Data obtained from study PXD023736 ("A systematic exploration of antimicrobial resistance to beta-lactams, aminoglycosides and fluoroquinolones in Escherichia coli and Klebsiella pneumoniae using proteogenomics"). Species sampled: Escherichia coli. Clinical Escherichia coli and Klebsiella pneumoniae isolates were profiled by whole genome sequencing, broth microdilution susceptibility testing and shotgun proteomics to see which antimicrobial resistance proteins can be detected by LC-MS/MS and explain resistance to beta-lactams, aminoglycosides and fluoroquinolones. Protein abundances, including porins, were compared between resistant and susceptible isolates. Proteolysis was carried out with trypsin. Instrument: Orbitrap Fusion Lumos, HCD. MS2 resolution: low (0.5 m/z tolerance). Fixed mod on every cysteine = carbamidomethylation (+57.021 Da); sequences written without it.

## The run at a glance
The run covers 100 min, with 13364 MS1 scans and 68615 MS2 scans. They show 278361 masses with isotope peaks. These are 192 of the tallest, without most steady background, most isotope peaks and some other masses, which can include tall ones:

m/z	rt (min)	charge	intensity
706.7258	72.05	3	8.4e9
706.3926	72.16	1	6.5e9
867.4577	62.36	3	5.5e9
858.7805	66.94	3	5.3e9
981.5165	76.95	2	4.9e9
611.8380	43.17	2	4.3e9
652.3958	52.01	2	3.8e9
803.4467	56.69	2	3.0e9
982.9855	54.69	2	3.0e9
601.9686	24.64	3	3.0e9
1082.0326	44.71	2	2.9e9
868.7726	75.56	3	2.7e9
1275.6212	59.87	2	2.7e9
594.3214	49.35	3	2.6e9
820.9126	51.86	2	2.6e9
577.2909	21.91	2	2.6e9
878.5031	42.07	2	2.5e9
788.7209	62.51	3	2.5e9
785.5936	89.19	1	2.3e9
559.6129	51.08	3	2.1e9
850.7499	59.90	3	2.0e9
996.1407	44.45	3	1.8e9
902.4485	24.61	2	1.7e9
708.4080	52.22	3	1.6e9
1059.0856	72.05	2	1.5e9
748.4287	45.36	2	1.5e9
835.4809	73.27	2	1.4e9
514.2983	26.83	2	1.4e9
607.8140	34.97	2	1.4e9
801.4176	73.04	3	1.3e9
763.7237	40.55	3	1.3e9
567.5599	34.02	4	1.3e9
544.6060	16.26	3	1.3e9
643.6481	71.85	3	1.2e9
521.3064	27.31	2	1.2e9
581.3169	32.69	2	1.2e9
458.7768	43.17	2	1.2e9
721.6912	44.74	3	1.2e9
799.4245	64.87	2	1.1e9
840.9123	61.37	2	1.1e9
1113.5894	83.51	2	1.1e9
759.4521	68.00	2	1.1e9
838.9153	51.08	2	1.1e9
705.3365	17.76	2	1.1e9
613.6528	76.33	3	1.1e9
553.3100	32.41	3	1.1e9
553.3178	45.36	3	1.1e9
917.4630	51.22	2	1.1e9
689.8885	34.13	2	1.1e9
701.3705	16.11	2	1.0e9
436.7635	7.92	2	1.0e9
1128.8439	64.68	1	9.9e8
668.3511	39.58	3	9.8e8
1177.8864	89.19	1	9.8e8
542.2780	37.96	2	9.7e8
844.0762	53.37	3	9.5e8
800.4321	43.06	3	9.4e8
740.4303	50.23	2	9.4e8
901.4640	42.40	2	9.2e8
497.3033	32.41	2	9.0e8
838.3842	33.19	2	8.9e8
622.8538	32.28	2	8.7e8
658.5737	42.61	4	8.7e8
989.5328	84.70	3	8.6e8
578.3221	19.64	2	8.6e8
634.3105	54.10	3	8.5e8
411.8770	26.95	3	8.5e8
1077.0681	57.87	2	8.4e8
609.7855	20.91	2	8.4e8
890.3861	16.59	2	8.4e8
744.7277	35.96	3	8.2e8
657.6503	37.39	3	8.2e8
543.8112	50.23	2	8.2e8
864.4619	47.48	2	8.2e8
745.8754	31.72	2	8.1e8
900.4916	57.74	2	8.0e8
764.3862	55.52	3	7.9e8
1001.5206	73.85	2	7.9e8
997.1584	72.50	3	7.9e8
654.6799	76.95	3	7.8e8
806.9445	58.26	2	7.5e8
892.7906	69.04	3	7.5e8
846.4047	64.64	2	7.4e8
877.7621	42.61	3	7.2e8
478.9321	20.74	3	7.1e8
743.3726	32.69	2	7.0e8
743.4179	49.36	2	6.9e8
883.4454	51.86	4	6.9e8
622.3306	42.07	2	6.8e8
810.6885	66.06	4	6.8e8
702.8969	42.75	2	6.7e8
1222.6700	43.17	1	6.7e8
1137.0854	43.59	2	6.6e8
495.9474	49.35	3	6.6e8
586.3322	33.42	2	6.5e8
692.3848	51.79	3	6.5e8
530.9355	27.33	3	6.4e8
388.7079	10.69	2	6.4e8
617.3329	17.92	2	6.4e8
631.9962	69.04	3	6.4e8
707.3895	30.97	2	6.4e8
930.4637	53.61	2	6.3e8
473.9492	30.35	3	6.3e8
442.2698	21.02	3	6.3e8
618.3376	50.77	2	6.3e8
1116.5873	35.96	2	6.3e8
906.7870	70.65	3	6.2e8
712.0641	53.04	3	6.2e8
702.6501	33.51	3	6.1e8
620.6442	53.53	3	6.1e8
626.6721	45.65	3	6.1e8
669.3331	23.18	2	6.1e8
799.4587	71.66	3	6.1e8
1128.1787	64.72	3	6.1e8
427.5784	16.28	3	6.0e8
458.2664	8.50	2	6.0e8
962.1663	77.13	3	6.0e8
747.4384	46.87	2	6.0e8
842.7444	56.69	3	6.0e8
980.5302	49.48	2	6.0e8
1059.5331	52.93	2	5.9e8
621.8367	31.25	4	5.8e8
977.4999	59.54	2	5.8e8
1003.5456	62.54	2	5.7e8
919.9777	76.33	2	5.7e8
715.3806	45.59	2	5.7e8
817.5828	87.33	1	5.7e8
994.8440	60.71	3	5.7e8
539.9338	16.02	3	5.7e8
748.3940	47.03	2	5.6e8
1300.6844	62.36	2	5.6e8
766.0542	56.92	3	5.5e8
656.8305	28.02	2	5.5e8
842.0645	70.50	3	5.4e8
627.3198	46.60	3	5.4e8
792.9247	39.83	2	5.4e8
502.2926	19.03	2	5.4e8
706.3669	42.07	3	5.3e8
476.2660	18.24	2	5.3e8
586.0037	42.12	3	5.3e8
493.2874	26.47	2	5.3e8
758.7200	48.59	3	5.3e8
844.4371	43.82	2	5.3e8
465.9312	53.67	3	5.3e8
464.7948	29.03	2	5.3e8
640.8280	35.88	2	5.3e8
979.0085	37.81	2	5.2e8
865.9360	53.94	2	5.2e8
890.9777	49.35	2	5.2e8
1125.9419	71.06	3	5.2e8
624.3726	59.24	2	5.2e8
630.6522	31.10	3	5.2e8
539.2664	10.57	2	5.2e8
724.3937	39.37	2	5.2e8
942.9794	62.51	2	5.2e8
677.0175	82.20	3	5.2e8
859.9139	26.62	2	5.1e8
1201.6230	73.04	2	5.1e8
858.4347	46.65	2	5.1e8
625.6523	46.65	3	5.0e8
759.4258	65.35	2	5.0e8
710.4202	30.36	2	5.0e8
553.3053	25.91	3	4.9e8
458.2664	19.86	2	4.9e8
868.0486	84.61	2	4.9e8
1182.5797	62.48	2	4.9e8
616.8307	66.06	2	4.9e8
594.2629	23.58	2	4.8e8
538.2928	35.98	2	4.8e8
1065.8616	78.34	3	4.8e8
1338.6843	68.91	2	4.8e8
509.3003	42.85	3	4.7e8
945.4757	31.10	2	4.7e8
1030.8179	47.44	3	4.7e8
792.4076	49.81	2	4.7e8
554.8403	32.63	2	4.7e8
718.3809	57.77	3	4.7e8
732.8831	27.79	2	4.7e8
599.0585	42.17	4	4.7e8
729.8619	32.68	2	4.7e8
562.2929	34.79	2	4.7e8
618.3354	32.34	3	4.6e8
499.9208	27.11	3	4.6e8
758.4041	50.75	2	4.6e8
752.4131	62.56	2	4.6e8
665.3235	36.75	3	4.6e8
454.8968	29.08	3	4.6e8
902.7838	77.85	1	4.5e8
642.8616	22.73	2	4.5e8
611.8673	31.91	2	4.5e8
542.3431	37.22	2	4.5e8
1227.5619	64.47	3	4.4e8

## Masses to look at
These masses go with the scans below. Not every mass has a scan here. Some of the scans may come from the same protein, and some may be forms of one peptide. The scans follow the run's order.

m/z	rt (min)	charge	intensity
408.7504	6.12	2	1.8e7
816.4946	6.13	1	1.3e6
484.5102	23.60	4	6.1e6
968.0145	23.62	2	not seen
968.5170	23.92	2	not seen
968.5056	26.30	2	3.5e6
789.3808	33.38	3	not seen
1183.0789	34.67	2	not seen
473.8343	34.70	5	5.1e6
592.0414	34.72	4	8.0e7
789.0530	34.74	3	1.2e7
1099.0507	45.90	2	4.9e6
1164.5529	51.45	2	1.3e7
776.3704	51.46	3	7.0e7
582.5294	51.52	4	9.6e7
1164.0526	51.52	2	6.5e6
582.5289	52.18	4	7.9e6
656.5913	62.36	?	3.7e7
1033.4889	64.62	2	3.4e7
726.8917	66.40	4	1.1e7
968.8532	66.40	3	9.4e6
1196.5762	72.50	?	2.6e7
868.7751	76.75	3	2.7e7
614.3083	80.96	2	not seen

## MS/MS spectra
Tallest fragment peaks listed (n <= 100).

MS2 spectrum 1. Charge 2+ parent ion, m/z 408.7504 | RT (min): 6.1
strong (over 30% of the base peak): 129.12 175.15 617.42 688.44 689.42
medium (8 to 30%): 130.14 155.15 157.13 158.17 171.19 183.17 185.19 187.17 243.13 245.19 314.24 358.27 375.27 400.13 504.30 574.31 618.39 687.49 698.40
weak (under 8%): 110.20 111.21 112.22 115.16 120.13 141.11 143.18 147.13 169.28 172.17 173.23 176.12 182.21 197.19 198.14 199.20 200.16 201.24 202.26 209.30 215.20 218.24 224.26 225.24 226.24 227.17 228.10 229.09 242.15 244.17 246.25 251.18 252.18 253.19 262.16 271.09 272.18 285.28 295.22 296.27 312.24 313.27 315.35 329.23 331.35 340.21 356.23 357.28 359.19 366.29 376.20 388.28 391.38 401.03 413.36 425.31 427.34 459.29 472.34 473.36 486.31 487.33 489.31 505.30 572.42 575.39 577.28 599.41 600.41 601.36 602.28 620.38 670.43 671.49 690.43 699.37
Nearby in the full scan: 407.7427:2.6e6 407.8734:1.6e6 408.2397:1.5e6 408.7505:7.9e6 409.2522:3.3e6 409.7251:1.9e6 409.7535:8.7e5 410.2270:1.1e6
Rank 1: KALELSR
ID confidence: confident, 99%
Runners-up: none found
Protein: Asparagine synthetase B [glutamine-hydrolyzing] (asnB, P22106)
Ion assignments:
m/z 157.13: y1-18
m/z 158.17: y1-17
m/z 175.15: y1
m/z 182.21: b2-18
m/z 183.17: b2-17
m/z 200.16: b2
m/z 245.19: y2-17
m/z 262.16: y2
m/z 285.28: a3
m/z 295.22: b3-18
m/z 358.27: y3-17
m/z 359.19: y3-17 isotope
m/z 375.27: y3
m/z 376.20: y3 isotope
m/z 425.31: b4-17
m/z 486.31: y4-18
m/z 504.30: y4
m/z 505.30: y4 isotope
m/z 599.41: y5-18
m/z 617.42: y5
m/z 618.39: y5 isotope
m/z 670.43: y6-18
m/z 688.44: y6
m/z 689.42: y6 isotope

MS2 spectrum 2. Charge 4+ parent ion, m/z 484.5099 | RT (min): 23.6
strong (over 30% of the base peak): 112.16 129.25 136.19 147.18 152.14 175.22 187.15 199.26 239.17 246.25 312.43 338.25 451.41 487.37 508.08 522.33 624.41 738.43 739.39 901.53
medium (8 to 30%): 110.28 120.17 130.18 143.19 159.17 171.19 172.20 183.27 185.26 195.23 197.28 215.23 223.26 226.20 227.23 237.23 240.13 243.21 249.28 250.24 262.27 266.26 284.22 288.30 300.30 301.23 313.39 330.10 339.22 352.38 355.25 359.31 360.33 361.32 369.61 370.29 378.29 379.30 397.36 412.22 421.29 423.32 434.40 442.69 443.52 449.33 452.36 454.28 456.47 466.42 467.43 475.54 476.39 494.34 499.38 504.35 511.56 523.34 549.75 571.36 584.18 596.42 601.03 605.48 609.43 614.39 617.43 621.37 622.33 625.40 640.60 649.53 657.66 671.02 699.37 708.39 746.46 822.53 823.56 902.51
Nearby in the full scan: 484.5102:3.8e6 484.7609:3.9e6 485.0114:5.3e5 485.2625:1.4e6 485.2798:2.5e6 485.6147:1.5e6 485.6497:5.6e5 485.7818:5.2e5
Rank 1: THVLAVNGEIYNHQALR
ID confidence: confident, 99%
Runners-up: none found
Protein: Asparagine synthetase B [glutamine-hydrolyzing] (asnB, P22106)
Ion assignments:
m/z 136.19: Imm-Y
m/z 175.22: y1
m/z 226.20: b4^2+
m/z 239.17: b2
m/z 288.30: y2
m/z 338.25: b3
m/z 359.31: y3
m/z 451.41: b4 or y7^2+
m/z 487.37: y4
m/z 504.35: b5-18
m/z 508.08: y8^2+
m/z 522.33: b5
m/z 523.34: b5 isotope
m/z 601.03: y10^2+
m/z 621.37: b6
m/z 622.33: b6 isotope
m/z 624.41: y5
m/z 625.40: y5 isotope
m/z 738.43: y6
m/z 739.39: y6 isotope
m/z 901.53: y7
m/z 902.51: y7 isotope

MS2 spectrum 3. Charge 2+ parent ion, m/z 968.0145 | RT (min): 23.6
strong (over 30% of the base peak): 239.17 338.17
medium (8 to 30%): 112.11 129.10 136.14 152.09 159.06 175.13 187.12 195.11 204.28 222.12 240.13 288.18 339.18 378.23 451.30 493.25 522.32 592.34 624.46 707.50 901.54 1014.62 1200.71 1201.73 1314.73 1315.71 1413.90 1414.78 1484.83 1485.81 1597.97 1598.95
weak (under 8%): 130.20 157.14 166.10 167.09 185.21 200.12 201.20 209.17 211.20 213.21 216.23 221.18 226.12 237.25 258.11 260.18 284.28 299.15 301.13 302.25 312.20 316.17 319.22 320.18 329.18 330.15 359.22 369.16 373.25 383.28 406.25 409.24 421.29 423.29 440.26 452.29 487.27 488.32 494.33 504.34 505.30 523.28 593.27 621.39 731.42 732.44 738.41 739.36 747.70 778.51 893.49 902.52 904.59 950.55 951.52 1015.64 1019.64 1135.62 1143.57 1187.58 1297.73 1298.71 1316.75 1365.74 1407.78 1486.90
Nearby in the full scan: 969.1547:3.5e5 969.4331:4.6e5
The same neutral mass as scan 2, in a different charge state and at about the same time. Recurring here: scan 2's b6, y1, y2, y3, y4, y5, y6 and y7.
Rank 1: THVLAVNGEIYNHQALR
ID confidence: confident, 99%
Runners-up: none found
Protein: Asparagine synthetase B [glutamine-hydrolyzing] (asnB, P22106)
Ion assignments:
m/z 136.14: Imm-Y
m/z 157.14: y1-18
m/z 175.13: y1
m/z 211.20: a2
m/z 221.18: b2-18
m/z 222.12: b2-17
m/z 239.17: b2
m/z 288.18: y2
m/z 320.18: b3-18
m/z 338.17: b3
m/z 359.22: y3
m/z 423.29: a4
m/z 451.30: b4
m/z 452.29: b4 isotope
m/z 487.27: y4
m/z 504.34: b5-18
m/z 522.32: b5
m/z 523.28: b5 isotope
m/z 621.39: b6
m/z 624.46: y5
m/z 707.50: a7 or y12^2+
m/z 738.41: y6
m/z 901.54: y7
m/z 902.52: y7 isotope
m/z 904.59: b9-17
m/z 1014.62: y8
m/z 1143.57: y9
m/z 1200.71: y10
m/z 1201.73: y10 isotope
m/z 1297.73: y11-17
m/z 1298.71: y11-17 isotope
m/z 1314.73: y11
m/z 1315.71: y11 isotope
m/z 1413.90: y12
m/z 1484.83: y13
m/z 1485.81: y13 isotope
m/z 1597.97: y14
m/z 1598.95: y14 isotope

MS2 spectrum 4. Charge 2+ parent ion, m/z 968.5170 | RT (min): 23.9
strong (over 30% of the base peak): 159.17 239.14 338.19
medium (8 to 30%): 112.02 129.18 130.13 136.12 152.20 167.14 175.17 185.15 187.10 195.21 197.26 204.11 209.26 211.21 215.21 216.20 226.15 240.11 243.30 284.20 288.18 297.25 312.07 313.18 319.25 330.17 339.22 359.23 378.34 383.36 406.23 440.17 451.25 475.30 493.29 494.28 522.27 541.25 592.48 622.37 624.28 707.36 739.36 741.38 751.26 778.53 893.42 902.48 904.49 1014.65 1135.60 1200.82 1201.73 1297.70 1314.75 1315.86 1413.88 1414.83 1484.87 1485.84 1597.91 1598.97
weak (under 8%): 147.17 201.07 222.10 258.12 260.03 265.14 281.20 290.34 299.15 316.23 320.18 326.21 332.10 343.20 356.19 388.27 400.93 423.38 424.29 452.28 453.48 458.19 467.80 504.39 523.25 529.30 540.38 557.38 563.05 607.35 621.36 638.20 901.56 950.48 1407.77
Rank 1: THVLAVNGEIYNHQALR at M+1
ID confidence: confident, 99%
Runners-up: none found
Protein: Asparagine synthetase B [glutamine-hydrolyzing] (asnB, P22106)
Ion assignments:
m/z 136.12: Imm-Y
m/z 175.17: y1
m/z 211.21: a2
m/z 222.10: b2-17
m/z 239.14: b2
m/z 288.18: y2
m/z 338.19: b3
m/z 359.23: y3
m/z 423.38: a4
m/z 451.25: b4
m/z 452.28: b4 isotope
m/z 504.39: b5-18
m/z 522.27: b5
m/z 523.25: b5 isotope
m/z 607.35: y5-17
m/z 621.36: b6
m/z 624.28: y5
m/z 707.36: y12^2+ or a7
m/z 901.56: y7
m/z 904.49: b9-17
m/z 1014.65: y8
m/z 1314.75: y11
m/z 1413.88: y12
m/z 1414.83: y12 isotope
m/z 1484.87: y13
m/z 1485.84: y13 isotope
m/z 1597.91: y14
m/z 1598.97: y14 isotope

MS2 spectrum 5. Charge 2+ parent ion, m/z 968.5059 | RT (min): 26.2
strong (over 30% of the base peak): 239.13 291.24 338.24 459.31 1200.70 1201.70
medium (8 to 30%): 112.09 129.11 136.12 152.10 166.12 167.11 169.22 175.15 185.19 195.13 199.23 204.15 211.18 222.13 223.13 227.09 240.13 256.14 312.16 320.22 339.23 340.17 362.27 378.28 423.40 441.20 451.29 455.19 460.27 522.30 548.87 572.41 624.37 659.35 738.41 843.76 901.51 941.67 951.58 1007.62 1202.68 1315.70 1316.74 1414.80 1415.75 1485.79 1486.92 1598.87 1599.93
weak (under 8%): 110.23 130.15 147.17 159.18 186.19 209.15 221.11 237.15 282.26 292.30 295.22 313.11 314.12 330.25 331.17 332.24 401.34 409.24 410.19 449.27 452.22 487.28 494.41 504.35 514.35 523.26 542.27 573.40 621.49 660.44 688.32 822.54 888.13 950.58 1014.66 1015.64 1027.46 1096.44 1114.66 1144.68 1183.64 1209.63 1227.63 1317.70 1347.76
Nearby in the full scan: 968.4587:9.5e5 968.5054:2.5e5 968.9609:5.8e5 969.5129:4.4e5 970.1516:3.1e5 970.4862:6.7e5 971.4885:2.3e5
Compared with scan 3, this peptide measures about 0.98 Da heavier. Shared peaks include that scan's b6, y1, y4, y5, y6, y7, y8 and y10.
Rank 1: THVLAVN(deam)GEIYNHQALR
ID confidence: fairly confident, 90%
Runners-up: none found
Protein: Asparagine synthetase B [glutamine-hydrolyzing] (asnB, P22106)
Ion assignments:
m/z 110.23: Imm-H
m/z 136.12: Imm-Y
m/z 175.15: y1
m/z 211.18: a2
m/z 221.11: b2-18
m/z 222.13: b2-17
m/z 239.13: b2
m/z 320.22: b3-18
m/z 338.24: b3
m/z 423.40: a4
m/z 451.29: b4
m/z 452.22: b4 isotope
m/z 487.28: y4
m/z 494.41: a5
m/z 504.35: b5-18
m/z 522.30: b5
m/z 523.26: b5 isotope
m/z 572.41: y9^2+
m/z 621.49: b6
m/z 624.37: y5
m/z 738.41: y6
m/z 901.51: y7
m/z 1007.62: a10
m/z 1014.66: y8
m/z 1015.64: y8 isotope
m/z 1183.64: y10-17
m/z 1200.70: y10
m/z 1201.70: y10 isotope
m/z 1315.70: y11
m/z 1316.74: y11 isotope
m/z 1414.80: y12
m/z 1415.75: y12 isotope
m/z 1485.79: y13
m/z 1486.92: y13 isotope
m/z 1598.87: y14
m/z 1599.93: y14 isotope

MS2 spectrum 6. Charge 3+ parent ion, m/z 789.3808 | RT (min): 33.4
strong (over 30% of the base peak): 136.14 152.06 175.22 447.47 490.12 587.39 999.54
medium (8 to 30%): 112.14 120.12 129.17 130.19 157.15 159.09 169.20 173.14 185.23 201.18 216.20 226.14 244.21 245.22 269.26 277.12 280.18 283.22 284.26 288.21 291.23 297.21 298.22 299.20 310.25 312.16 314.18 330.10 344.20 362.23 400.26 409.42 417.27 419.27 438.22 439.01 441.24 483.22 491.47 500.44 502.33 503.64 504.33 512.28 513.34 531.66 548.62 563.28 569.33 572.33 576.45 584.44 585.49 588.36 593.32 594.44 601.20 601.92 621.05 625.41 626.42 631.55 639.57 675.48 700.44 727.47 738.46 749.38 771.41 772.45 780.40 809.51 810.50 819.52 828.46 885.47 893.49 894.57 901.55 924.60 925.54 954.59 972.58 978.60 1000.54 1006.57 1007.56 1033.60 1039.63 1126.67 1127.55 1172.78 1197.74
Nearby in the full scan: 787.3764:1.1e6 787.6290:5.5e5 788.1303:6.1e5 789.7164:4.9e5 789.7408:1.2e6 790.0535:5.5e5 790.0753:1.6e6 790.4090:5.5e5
Rank 1: HRGPDWSGIYASDN(deam)AILAHER
ID confidence: fairly confident, 90%
Runners-up: none found
Protein: Asparagine synthetase B [glutamine-hydrolyzing] (asnB, P22106)
Ion assignments:
m/z 136.14: Imm-Y
m/z 157.15: y1-18
m/z 159.09: Imm-W
m/z 175.22: y1
m/z 441.24: y3
m/z 447.47: b8^2+
m/z 512.28: y4
m/z 563.28: b5
m/z 585.49: b10^2+
m/z 621.05: b11^2+
m/z 625.41: y5
m/z 738.46: y6
m/z 749.38: b6
m/z 809.51: y7
m/z 810.50: y7 isotope
m/z 893.49: b8
m/z 894.57: b8 isotope
m/z 924.60: y8
m/z 925.54: y8 isotope
m/z 978.60: a9
m/z 999.54: y18-18^2+
m/z 1006.57: b9
m/z 1007.56: b9 isotope
m/z 1039.63: y9
m/z 1126.67: y10
m/z 1127.55: y10 isotope
m/z 1197.74: y11

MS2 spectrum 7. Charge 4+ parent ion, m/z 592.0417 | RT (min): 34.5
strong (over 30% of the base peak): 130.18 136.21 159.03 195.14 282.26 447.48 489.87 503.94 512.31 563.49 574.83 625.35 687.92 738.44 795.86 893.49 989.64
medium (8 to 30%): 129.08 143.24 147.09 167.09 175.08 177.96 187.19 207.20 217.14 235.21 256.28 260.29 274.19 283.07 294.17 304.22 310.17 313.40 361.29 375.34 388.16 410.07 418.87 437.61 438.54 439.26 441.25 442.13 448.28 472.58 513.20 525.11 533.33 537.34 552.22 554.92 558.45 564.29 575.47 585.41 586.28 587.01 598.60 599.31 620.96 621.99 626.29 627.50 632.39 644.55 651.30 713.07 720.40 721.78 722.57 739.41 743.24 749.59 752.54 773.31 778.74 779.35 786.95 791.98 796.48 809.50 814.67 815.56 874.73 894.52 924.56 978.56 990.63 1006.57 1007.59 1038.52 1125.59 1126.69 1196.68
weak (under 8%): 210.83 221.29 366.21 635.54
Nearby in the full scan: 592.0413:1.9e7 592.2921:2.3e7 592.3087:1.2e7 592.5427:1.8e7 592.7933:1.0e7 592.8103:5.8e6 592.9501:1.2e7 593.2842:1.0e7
Compared with scan 6, this peptide measures about 0.98 Da lighter. The peaks in common include scan 6's b10^2+, b11^2+, y1, y3, y4, y5, y6 and y7.
Rank 1: HRGPDWSGIYASDNAILAHER
ID confidence: confident, 99%
Runners-up: none found
Protein: Asparagine synthetase B [glutamine-hydrolyzing] (asnB, P22106)
Ion assignments:
m/z 136.21: Imm-Y
m/z 159.03: Imm-W
m/z 175.08: y1
m/z 221.29: y3^2+
m/z 282.26: b5^2+
m/z 294.17: b2
m/z 304.22: y2
m/z 313.40: y5^2+
m/z 366.21: b6-18^2+
m/z 375.34: b6^2+
m/z 418.87: b7^2+
m/z 441.25: y3
m/z 442.13: y3 isotope
m/z 447.48: b8^2+
m/z 503.94: b9^2+
m/z 512.31: y4
m/z 513.20: y4 isotope
m/z 563.49: y10^2+
m/z 585.41: b10^2+
m/z 620.96: b11^2+
m/z 625.35: y5
m/z 626.29: y5 isotope
m/z 721.78: b13^2+
m/z 738.44: y6
m/z 739.41: y6 isotope
m/z 779.35: b14^2+
m/z 809.50: y7
m/z 814.67: b15^2+
m/z 893.49: b8
m/z 894.52: b8 isotope
m/z 978.56: a9
m/z 1006.57: b9
m/z 1007.59: b9 isotope
m/z 1038.52: y9
m/z 1125.59: y10
m/z 1126.69: y10 isotope
m/z 1196.68: y11

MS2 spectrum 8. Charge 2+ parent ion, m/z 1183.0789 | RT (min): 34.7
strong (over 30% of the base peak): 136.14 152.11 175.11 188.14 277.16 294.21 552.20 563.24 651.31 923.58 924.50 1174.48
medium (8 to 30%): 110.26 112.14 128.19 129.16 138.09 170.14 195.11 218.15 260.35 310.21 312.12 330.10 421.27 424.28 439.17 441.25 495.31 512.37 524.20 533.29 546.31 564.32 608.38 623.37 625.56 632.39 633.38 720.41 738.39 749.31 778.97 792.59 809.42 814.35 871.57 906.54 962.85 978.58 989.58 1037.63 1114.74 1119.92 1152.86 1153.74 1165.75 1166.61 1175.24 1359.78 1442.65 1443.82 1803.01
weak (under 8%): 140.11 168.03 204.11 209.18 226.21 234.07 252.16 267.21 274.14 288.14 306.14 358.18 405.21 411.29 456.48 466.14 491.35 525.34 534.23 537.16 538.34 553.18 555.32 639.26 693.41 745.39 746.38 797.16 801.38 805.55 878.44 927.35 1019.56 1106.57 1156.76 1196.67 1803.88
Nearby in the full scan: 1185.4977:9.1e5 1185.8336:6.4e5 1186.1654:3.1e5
The same neutral mass as scan 7, at another charge and at about the same time. The peaks in common include scan 7's b14^2+, b15^2+, y1, y3, y4, y6, y7 and y11.
Rank 1: HRGPDWSGIYASDNAILAHER
ID confidence: confident, 99%
Runners-up: none found
Protein: Asparagine synthetase B [glutamine-hydrolyzing] (asnB, P22106)
Ion assignments:
m/z 136.14: Imm-Y
m/z 175.11: y1
m/z 277.16: b2-17
m/z 294.21: b2
m/z 424.28: y3-17
m/z 441.25: y3
m/z 495.31: y4-17
m/z 512.37: y4
m/z 546.31: b5-17
m/z 563.24: b5
m/z 564.32: b5 isotope
m/z 608.38: y5-17
m/z 720.41: y6-18
m/z 738.39: y6
m/z 749.31: b6
m/z 778.97: b14^2+
m/z 809.42: y7
m/z 814.35: b15^2+
m/z 906.54: y8-17
m/z 923.58: y8
m/z 924.50: y8 isotope
m/z 978.58: a9
m/z 989.58: b9-17
m/z 1114.74: y20^2+
m/z 1174.48: precursor-18^2+
m/z 1196.67: y11
m/z 1359.78: y12
m/z 1442.65: b13
m/z 1443.82: b13 isotope
m/z 1803.01: y16
m/z 1803.88: y16 isotope

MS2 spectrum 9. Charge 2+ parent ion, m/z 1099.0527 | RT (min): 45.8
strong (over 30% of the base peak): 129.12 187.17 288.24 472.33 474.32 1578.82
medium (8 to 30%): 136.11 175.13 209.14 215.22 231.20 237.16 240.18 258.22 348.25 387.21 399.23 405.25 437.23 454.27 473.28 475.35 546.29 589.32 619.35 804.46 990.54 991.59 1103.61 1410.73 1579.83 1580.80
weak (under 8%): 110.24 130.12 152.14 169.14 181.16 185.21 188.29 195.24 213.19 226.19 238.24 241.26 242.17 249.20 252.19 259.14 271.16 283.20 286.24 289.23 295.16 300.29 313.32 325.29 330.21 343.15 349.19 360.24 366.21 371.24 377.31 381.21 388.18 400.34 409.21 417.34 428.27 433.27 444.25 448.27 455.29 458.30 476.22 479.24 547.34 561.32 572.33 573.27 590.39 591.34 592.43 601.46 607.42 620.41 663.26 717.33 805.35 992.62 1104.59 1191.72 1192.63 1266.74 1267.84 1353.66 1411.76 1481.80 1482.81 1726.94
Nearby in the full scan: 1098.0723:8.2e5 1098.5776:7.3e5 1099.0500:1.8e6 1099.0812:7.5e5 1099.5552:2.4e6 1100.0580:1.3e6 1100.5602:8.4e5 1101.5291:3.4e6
Rank 1: TIKEFPAGSYLWSQDGEIR
ID confidence: confident, 99%
Runners-up: none found
Protein: Asparagine synthetase B [glutamine-hydrolyzing] (asnB, P22106)
Ion assignments:
m/z 136.11: Imm-Y
m/z 175.13: y1
m/z 187.17: a2
m/z 215.22: b2
m/z 271.16: y2-17
m/z 288.24: y2
m/z 325.29: b3-18
m/z 343.15: b3
m/z 399.23: y3-18
m/z 417.34: y3
m/z 444.25: a4
m/z 454.27: b4-18
m/z 472.33: b4
m/z 473.28: b4 isotope
m/z 474.32: y4
m/z 475.35: y4 isotope
m/z 572.33: y5-17
m/z 589.32: y5
m/z 590.39: y5 isotope
m/z 591.34: a5
m/z 601.46: b5-18
m/z 619.35: b5
m/z 620.41: b5 isotope
m/z 717.33: y6
m/z 804.46: y7
m/z 805.35: y7 isotope
m/z 990.54: y8
m/z 991.59: y8 isotope
m/z 1103.61: y9
m/z 1104.59: y9 isotope
m/z 1266.74: y10
m/z 1267.84: y10 isotope
m/z 1353.66: y11
m/z 1410.73: y12
m/z 1411.76: y12 isotope
m/z 1481.80: y13
m/z 1482.81: y13 isotope
m/z 1578.82: y14
m/z 1579.83: y14 isotope

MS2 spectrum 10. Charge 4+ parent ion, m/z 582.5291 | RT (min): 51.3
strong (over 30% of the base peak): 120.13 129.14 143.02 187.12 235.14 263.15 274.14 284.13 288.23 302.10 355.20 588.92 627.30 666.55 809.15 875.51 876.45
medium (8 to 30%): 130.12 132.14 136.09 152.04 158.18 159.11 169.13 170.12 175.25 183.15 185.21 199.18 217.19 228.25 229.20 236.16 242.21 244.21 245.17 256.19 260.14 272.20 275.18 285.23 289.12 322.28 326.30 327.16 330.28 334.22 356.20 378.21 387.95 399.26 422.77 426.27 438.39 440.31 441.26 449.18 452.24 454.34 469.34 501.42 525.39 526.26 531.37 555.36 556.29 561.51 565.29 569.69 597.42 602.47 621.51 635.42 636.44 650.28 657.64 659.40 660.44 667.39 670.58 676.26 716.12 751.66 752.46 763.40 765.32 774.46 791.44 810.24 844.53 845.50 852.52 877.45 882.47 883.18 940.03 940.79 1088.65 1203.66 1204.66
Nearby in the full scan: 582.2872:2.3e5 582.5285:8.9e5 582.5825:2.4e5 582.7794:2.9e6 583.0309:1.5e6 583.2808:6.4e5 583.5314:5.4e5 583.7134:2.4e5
Rank 1: DWFDFDAVKDNVTDKNELR
ID confidence: confident, 99%
Runners-up: none found
Protein: a variant or close relative of Asparagine synthetase B [glutamine-hydrolyzing] (asnB, P22106)
Ion assignments:
m/z 120.13: Imm-F
m/z 159.11: Imm-W
m/z 175.25: y1
m/z 274.14: a2
m/z 284.13: b2-18
m/z 288.23: y2
m/z 302.10: b2
m/z 399.26: y3-18
m/z 449.18: b3
m/z 531.37: y4
m/z 588.92: y15^3+
m/z 602.47: y10^2+
m/z 627.30: y16^3+
m/z 659.40: y5
m/z 660.44: y5 isotope
m/z 666.55: y11^2+
m/z 716.12: y12^2+
m/z 751.66: y13^2+
m/z 774.46: y6
m/z 809.15: y14^2+
m/z 875.51: y7
m/z 882.47: y15^2+
m/z 940.03: y16^2+
m/z 1088.65: y9
m/z 1203.66: y10
m/z 1204.66: y10 isotope

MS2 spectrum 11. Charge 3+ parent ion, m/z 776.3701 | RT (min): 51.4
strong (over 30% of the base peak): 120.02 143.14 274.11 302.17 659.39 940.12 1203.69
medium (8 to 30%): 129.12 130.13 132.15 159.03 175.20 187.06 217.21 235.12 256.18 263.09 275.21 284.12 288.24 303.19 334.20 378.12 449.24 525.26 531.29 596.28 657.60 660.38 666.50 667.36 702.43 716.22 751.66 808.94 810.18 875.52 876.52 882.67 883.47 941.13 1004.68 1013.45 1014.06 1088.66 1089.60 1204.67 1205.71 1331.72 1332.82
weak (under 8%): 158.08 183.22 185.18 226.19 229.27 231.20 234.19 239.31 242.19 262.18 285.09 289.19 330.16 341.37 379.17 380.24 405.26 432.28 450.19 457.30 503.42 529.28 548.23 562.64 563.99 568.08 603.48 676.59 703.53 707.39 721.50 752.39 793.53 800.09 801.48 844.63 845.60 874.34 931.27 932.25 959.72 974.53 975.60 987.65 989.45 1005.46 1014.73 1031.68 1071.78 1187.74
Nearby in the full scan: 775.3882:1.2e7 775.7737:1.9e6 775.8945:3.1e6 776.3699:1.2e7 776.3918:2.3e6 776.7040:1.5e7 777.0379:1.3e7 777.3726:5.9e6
Same neutral mass as scan 10, at another charge and at about the same time. Recurring here: scan 10's y9, y10, y11^2+, y12^2+, y13^2+, y14^2+, y15^2+ and y16^2+.
Rank 1: DWFDFDAVKDNVTDKNELR
ID confidence: confident, 99%
Runners-up: none found
Protein: a variant or close relative of Asparagine synthetase B [glutamine-hydrolyzing] (asnB, P22106)
Ion assignments:
m/z 120.02: Imm-F
m/z 159.03: Imm-W
m/z 175.20: y1
m/z 274.11: a2
m/z 284.12: b2-18
m/z 288.24: y2
m/z 302.17: b2
m/z 449.24: b3
m/z 450.19: b3 isotope
m/z 531.29: y4
m/z 657.60: y11-18^2+
m/z 659.39: y5
m/z 660.38: y5 isotope
m/z 666.50: y11^2+
m/z 716.22: y12^2+
m/z 751.66: y13^2+
m/z 808.94: y14^2+
m/z 875.52: y7
m/z 876.52: y7 isotope
m/z 882.67: y15^2+
m/z 940.12: y16^2+
m/z 974.53: y8
m/z 1004.68: y17-18^2+
m/z 1013.45: y17^2+
m/z 1088.66: y9
m/z 1089.60: y9 isotope
m/z 1203.69: y10
m/z 1204.67: y10 isotope
m/z 1331.72: y11
m/z 1332.82: y11 isotope

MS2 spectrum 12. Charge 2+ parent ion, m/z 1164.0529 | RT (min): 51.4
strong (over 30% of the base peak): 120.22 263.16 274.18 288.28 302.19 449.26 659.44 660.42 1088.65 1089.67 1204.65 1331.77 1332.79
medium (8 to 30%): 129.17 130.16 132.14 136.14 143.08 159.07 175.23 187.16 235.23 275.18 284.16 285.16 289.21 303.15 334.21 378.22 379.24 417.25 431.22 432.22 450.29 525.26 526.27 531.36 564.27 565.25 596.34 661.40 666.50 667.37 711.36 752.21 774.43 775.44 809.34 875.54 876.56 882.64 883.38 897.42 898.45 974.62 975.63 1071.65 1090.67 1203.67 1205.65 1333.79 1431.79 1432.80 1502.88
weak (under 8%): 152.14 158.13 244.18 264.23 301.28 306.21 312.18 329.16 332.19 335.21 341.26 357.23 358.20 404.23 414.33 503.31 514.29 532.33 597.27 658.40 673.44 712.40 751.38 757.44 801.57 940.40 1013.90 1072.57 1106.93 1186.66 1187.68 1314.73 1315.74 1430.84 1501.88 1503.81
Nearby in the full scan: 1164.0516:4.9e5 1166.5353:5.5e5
Same neutral mass as scan 11, at another charge and at about the same time. Recurring here: scan 11's y7, y8, y9, y10, y11, y11^2+, y13^2+ and y15^2+.
Rank 1: DWFDFDAVKDNVTDKNELR
ID confidence: confident, 99%
Runners-up: none found
Protein: a variant or close relative of Asparagine synthetase B [glutamine-hydrolyzing] (asnB, P22106)
Ion assignments:
m/z 120.22: Imm-F
m/z 158.13: y1-17
m/z 159.07: Imm-W
m/z 175.23: y1
m/z 274.18: a2
m/z 284.16: b2-18
m/z 288.28: y2
m/z 302.19: b2
m/z 417.25: y3
m/z 431.22: b3-18
m/z 449.26: b3
m/z 450.29: b3 isotope
m/z 514.29: y4-17
m/z 531.36: y4
m/z 564.27: b4
m/z 659.44: y5
m/z 660.42: y5 isotope
m/z 666.50: y11^2+
m/z 711.36: b5
m/z 751.38: y13^2+
m/z 757.44: y6-17
m/z 774.43: y6
m/z 809.34: b6-17 or y14^2+
m/z 875.54: y7
m/z 882.64: y15^2+
m/z 897.42: b7
m/z 974.62: y8
m/z 1071.65: y9-17
m/z 1072.57: y9-17 isotope
m/z 1088.65: y9
m/z 1186.66: y10-17
m/z 1187.68: y10-17 isotope
m/z 1203.67: y10
m/z 1314.73: y11-17
m/z 1315.74: y11-17 isotope
m/z 1331.77: y11
m/z 1430.84: y12
m/z 1501.88: y13

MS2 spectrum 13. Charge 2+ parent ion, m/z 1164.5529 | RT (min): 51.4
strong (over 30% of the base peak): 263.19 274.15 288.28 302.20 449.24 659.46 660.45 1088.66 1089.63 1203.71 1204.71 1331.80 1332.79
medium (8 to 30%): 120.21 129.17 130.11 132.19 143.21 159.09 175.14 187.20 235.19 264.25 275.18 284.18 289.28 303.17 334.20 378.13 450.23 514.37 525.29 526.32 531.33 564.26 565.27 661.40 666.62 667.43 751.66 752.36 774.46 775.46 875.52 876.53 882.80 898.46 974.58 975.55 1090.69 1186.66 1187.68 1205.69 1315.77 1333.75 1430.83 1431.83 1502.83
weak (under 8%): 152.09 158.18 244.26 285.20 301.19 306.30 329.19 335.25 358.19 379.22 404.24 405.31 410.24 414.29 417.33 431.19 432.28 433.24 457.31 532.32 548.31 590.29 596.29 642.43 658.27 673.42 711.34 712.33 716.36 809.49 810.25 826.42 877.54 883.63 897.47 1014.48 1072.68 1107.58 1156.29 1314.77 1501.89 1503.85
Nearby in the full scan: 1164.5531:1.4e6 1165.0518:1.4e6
Compared with scan 12, the neutral mass is about 1.00 Da heavier. Recurring here: scan 12's y1, y2, y3, y4, y5, y6, y7 and y8.
Rank 1: DWFDFDAVKDN(deam)VTDKNELR
ID confidence: tentative, 50%
Runners-up: DWFDFDAVKDNVTDKN(deam)ELR (doubtful, 20%); DWFDFDAVKDNVTDKNELR at M+1 (doubtful, 20%)
Protein: a variant or close relative of Asparagine synthetase B [glutamine-hydrolyzing] (asnB, P22106)
Ion assignments, assuming the first:
m/z 120.21: Imm-F
m/z 158.18: y1-17
m/z 159.09: Imm-W
m/z 175.14: y1
m/z 274.15: a2
m/z 284.18: b2-18
m/z 288.28: y2
m/z 302.20: b2
m/z 417.33: y3
m/z 431.19: b3-18
m/z 449.24: b3
m/z 450.23: b3 isotope
m/z 514.37: y4-17
m/z 531.33: y4
m/z 564.26: b4
m/z 642.43: y5-17
m/z 659.46: y5
m/z 660.45: y5 isotope
m/z 711.34: b5
m/z 716.36: y12^2+
m/z 774.46: y6
m/z 809.49: y14^2+
m/z 826.42: b6
m/z 875.52: y7
m/z 897.47: b7
m/z 974.58: y8
m/z 1072.68: y9-17
m/z 1089.63: y9
m/z 1090.69: y9 isotope
m/z 1107.58: b9-17
m/z 1186.66: y10-18
m/z 1204.71: y10
m/z 1205.69: y10 isotope
m/z 1314.77: y11-18
m/z 1315.77: y11-17
m/z 1332.79: y11
m/z 1333.75: y11 isotope
m/z 1431.83: y12
m/z 1502.83: y13
m/z 1503.85: y13 isotope

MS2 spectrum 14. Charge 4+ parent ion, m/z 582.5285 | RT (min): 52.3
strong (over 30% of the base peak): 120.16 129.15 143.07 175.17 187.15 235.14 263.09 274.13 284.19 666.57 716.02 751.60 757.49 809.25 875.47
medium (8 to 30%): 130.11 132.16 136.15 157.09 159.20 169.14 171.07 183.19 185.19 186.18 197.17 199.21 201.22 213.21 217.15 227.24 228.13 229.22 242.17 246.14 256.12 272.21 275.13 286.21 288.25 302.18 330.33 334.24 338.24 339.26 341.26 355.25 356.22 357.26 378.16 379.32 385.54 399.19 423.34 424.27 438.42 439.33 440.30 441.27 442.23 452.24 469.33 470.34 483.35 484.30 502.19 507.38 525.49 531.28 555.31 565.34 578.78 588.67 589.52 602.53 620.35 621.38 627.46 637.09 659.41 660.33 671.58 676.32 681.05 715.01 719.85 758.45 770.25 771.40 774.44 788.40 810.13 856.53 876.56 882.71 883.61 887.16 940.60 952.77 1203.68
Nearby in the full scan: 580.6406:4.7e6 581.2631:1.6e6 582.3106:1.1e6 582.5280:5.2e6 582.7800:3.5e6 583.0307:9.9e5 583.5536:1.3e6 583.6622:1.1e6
The same precursor as scan 10. The peaks in common include scan 10's y7, y10, y10^2+, y11^2+, y12^2+, y13^2+, y14^2+ and y15^2+.
Rank 1: DWFDFDAVKDNVTDKNELR
ID confidence: confident, 99%
Runners-up: none found
Protein: a variant or close relative of Asparagine synthetase B [glutamine-hydrolyzing] (asnB, P22106)
Ion assignments:
m/z 120.16: Imm-F
m/z 157.09: y1-18
m/z 159.20: Imm-W
m/z 175.17: y1
m/z 274.13: a2
m/z 284.19: b2-18
m/z 288.25: y2
m/z 302.18: b2
m/z 531.28: y4
m/z 602.53: y10^2+
m/z 620.35: b10^2+
m/z 659.41: y5
m/z 666.57: y11^2+
m/z 716.02: y12^2+
m/z 751.60: y13^2+
m/z 774.44: y6
m/z 809.25: y14^2+
m/z 875.47: y7
m/z 876.56: y7 isotope
m/z 882.71: y15^2+
m/z 1203.68: y10

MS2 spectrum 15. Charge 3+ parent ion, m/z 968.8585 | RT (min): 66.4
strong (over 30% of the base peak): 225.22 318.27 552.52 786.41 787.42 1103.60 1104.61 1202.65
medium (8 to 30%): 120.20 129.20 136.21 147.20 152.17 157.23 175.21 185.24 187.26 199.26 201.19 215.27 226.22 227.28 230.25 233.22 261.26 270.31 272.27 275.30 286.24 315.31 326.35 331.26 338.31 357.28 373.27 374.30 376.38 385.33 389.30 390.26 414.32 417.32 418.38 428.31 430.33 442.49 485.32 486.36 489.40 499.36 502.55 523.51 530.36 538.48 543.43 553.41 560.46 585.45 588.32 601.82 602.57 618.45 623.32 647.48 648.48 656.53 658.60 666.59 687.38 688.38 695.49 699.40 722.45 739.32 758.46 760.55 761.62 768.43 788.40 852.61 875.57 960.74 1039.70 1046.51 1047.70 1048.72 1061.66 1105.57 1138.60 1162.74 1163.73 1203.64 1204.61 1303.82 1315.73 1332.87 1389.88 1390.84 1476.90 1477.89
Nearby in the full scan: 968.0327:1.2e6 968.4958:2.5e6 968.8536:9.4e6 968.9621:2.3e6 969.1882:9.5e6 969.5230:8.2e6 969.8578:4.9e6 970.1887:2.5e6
Rank 1: SHLM(ox)SDVPYGVLLSGGLDSSIISAITKK
ID confidence: fairly confident, 90%
Runners-up: none found
Protein: Asparagine synthetase B [glutamine-hydrolyzing] (asnB, P22106)
Ion assignments:
m/z 129.20: y1-18
m/z 136.21: Imm-Y
m/z 147.20: y1
m/z 225.22: b2
m/z 275.30: y2
m/z 338.31: b3
m/z 376.38: y3
m/z 442.49: b8^2+
m/z 485.32: b4
m/z 489.40: y4
m/z 552.52: b10^2+
m/z 560.46: y5
m/z 601.82: b11^2+ or y18^3+
m/z 647.48: y6
m/z 648.48: y6 isotope
m/z 658.60: b12^2+
m/z 687.38: b6
m/z 688.38: b6 isotope
m/z 695.49: y14^2+
m/z 739.32: y15^2+
m/z 758.46: b14^2+ or a7
m/z 760.55: y7
m/z 761.62: y7 isotope
m/z 768.43: b7-18
m/z 786.41: b7
m/z 787.42: b7 isotope
m/z 960.74: y9
m/z 1046.51: b9
m/z 1047.70: y10
m/z 1048.72: y10 isotope
m/z 1103.60: b10
m/z 1104.61: b10 isotope
m/z 1162.74: y11
m/z 1163.73: y11 isotope
m/z 1202.65: b11
m/z 1203.64: b11 isotope
m/z 1315.73: b12 or b26^2+
m/z 1332.87: y13
m/z 1389.88: y14
m/z 1390.84: y14 isotope
m/z 1476.90: y15
m/z 1477.89: y15 isotope

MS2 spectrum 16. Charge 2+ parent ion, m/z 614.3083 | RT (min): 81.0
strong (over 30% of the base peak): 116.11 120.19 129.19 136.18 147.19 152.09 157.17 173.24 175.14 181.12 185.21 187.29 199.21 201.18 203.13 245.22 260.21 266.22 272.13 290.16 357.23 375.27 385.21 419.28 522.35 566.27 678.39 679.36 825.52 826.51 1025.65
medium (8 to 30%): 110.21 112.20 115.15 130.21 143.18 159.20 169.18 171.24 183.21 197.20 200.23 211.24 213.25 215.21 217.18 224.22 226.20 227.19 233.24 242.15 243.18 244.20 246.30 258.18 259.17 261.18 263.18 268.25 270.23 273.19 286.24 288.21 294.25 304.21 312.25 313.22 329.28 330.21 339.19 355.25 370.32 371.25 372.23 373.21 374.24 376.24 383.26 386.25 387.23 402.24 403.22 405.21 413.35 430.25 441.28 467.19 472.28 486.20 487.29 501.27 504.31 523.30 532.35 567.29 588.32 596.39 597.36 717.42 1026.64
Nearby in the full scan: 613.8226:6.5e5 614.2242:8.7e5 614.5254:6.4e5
Rank 1: (ac)-CSIFGVFDIK
ID confidence: confident, 99%
Runners-up: none found
Protein: Asparagine synthetase B [glutamine-hydrolyzing] (asnB, P22106)
Ion assignments:
m/z 120.19: Imm-F
m/z 129.19: y1-18
m/z 147.19: y1
m/z 175.14: a1
m/z 203.13: b1
m/z 260.21: y2
m/z 272.13: b2-18
m/z 290.16: b2
m/z 375.27: y3 or a3
m/z 385.21: b3-18
m/z 403.22: b3
m/z 413.35: y7^2+
m/z 504.31: y4-18 or y9-18^2+
m/z 522.35: y4
m/z 523.30: y4 isotope
m/z 532.35: b4-18
m/z 678.39: y6
m/z 679.36: y6 isotope
m/z 825.52: y7
m/z 826.51: y7 isotope
m/z 1025.65: y9
m/z 1026.64: y9 isotope

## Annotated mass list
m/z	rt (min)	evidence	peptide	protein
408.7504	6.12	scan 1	KALELSR	asnB
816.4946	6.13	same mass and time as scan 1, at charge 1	KALELSR	asnB
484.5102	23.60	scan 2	THVLAVNGEIYNHQALR	asnB
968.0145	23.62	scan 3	THVLAVNGEIYNHQALR	asnB
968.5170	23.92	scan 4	THVLAVNGEIYNHQALR at M+1	asnB
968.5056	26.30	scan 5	THVLAVN(deam)GEIYNHQALR	asnB
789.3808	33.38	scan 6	HRGPDWSGIYASDN(deam)AILAHER	asnB
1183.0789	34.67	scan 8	HRGPDWSGIYASDNAILAHER	asnB
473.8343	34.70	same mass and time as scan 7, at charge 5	HRGPDWSGIYASDNAILAHER	asnB
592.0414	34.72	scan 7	HRGPDWSGIYASDNAILAHER	asnB
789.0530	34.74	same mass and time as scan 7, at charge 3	HRGPDWSGIYASDNAILAHER	asnB
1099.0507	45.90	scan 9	TIKEFPAGSYLWSQDGEIR	asnB
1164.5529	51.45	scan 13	DWFDFDAVKDN(deam)VTDKNELR (uncertain)	a variant or close relative of asnB
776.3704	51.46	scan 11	DWFDFDAVKDNVTDKNELR	a variant or close relative of asnB
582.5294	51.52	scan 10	DWFDFDAVKDNVTDKNELR	a variant or close relative of asnB
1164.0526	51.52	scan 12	DWFDFDAVKDNVTDKNELR	a variant or close relative of asnB
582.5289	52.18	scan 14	DWFDFDAVKDNVTDKNELR	a variant or close relative of asnB
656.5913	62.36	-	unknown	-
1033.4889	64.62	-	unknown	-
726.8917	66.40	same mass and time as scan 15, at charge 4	SHLM(ox)SDVPYGVLLSGGLDSSIISAITKK	asnB
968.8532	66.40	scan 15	SHLM(ox)SDVPYGVLLSGGLDSSIISAITKK	asnB
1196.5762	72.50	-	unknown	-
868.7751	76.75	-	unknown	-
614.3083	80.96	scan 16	(ac)-CSIFGVFDIK	asnB

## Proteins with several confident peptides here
- Scans 1, 2, 3, 4, 5, 6, 7, 8, 9, 10, 11, 12, 13, 14, 15 and 16: 7 peptides of Asparagine synthetase B [glutamine-hydrolyzing] (asnB, P22106) or of its close relatives.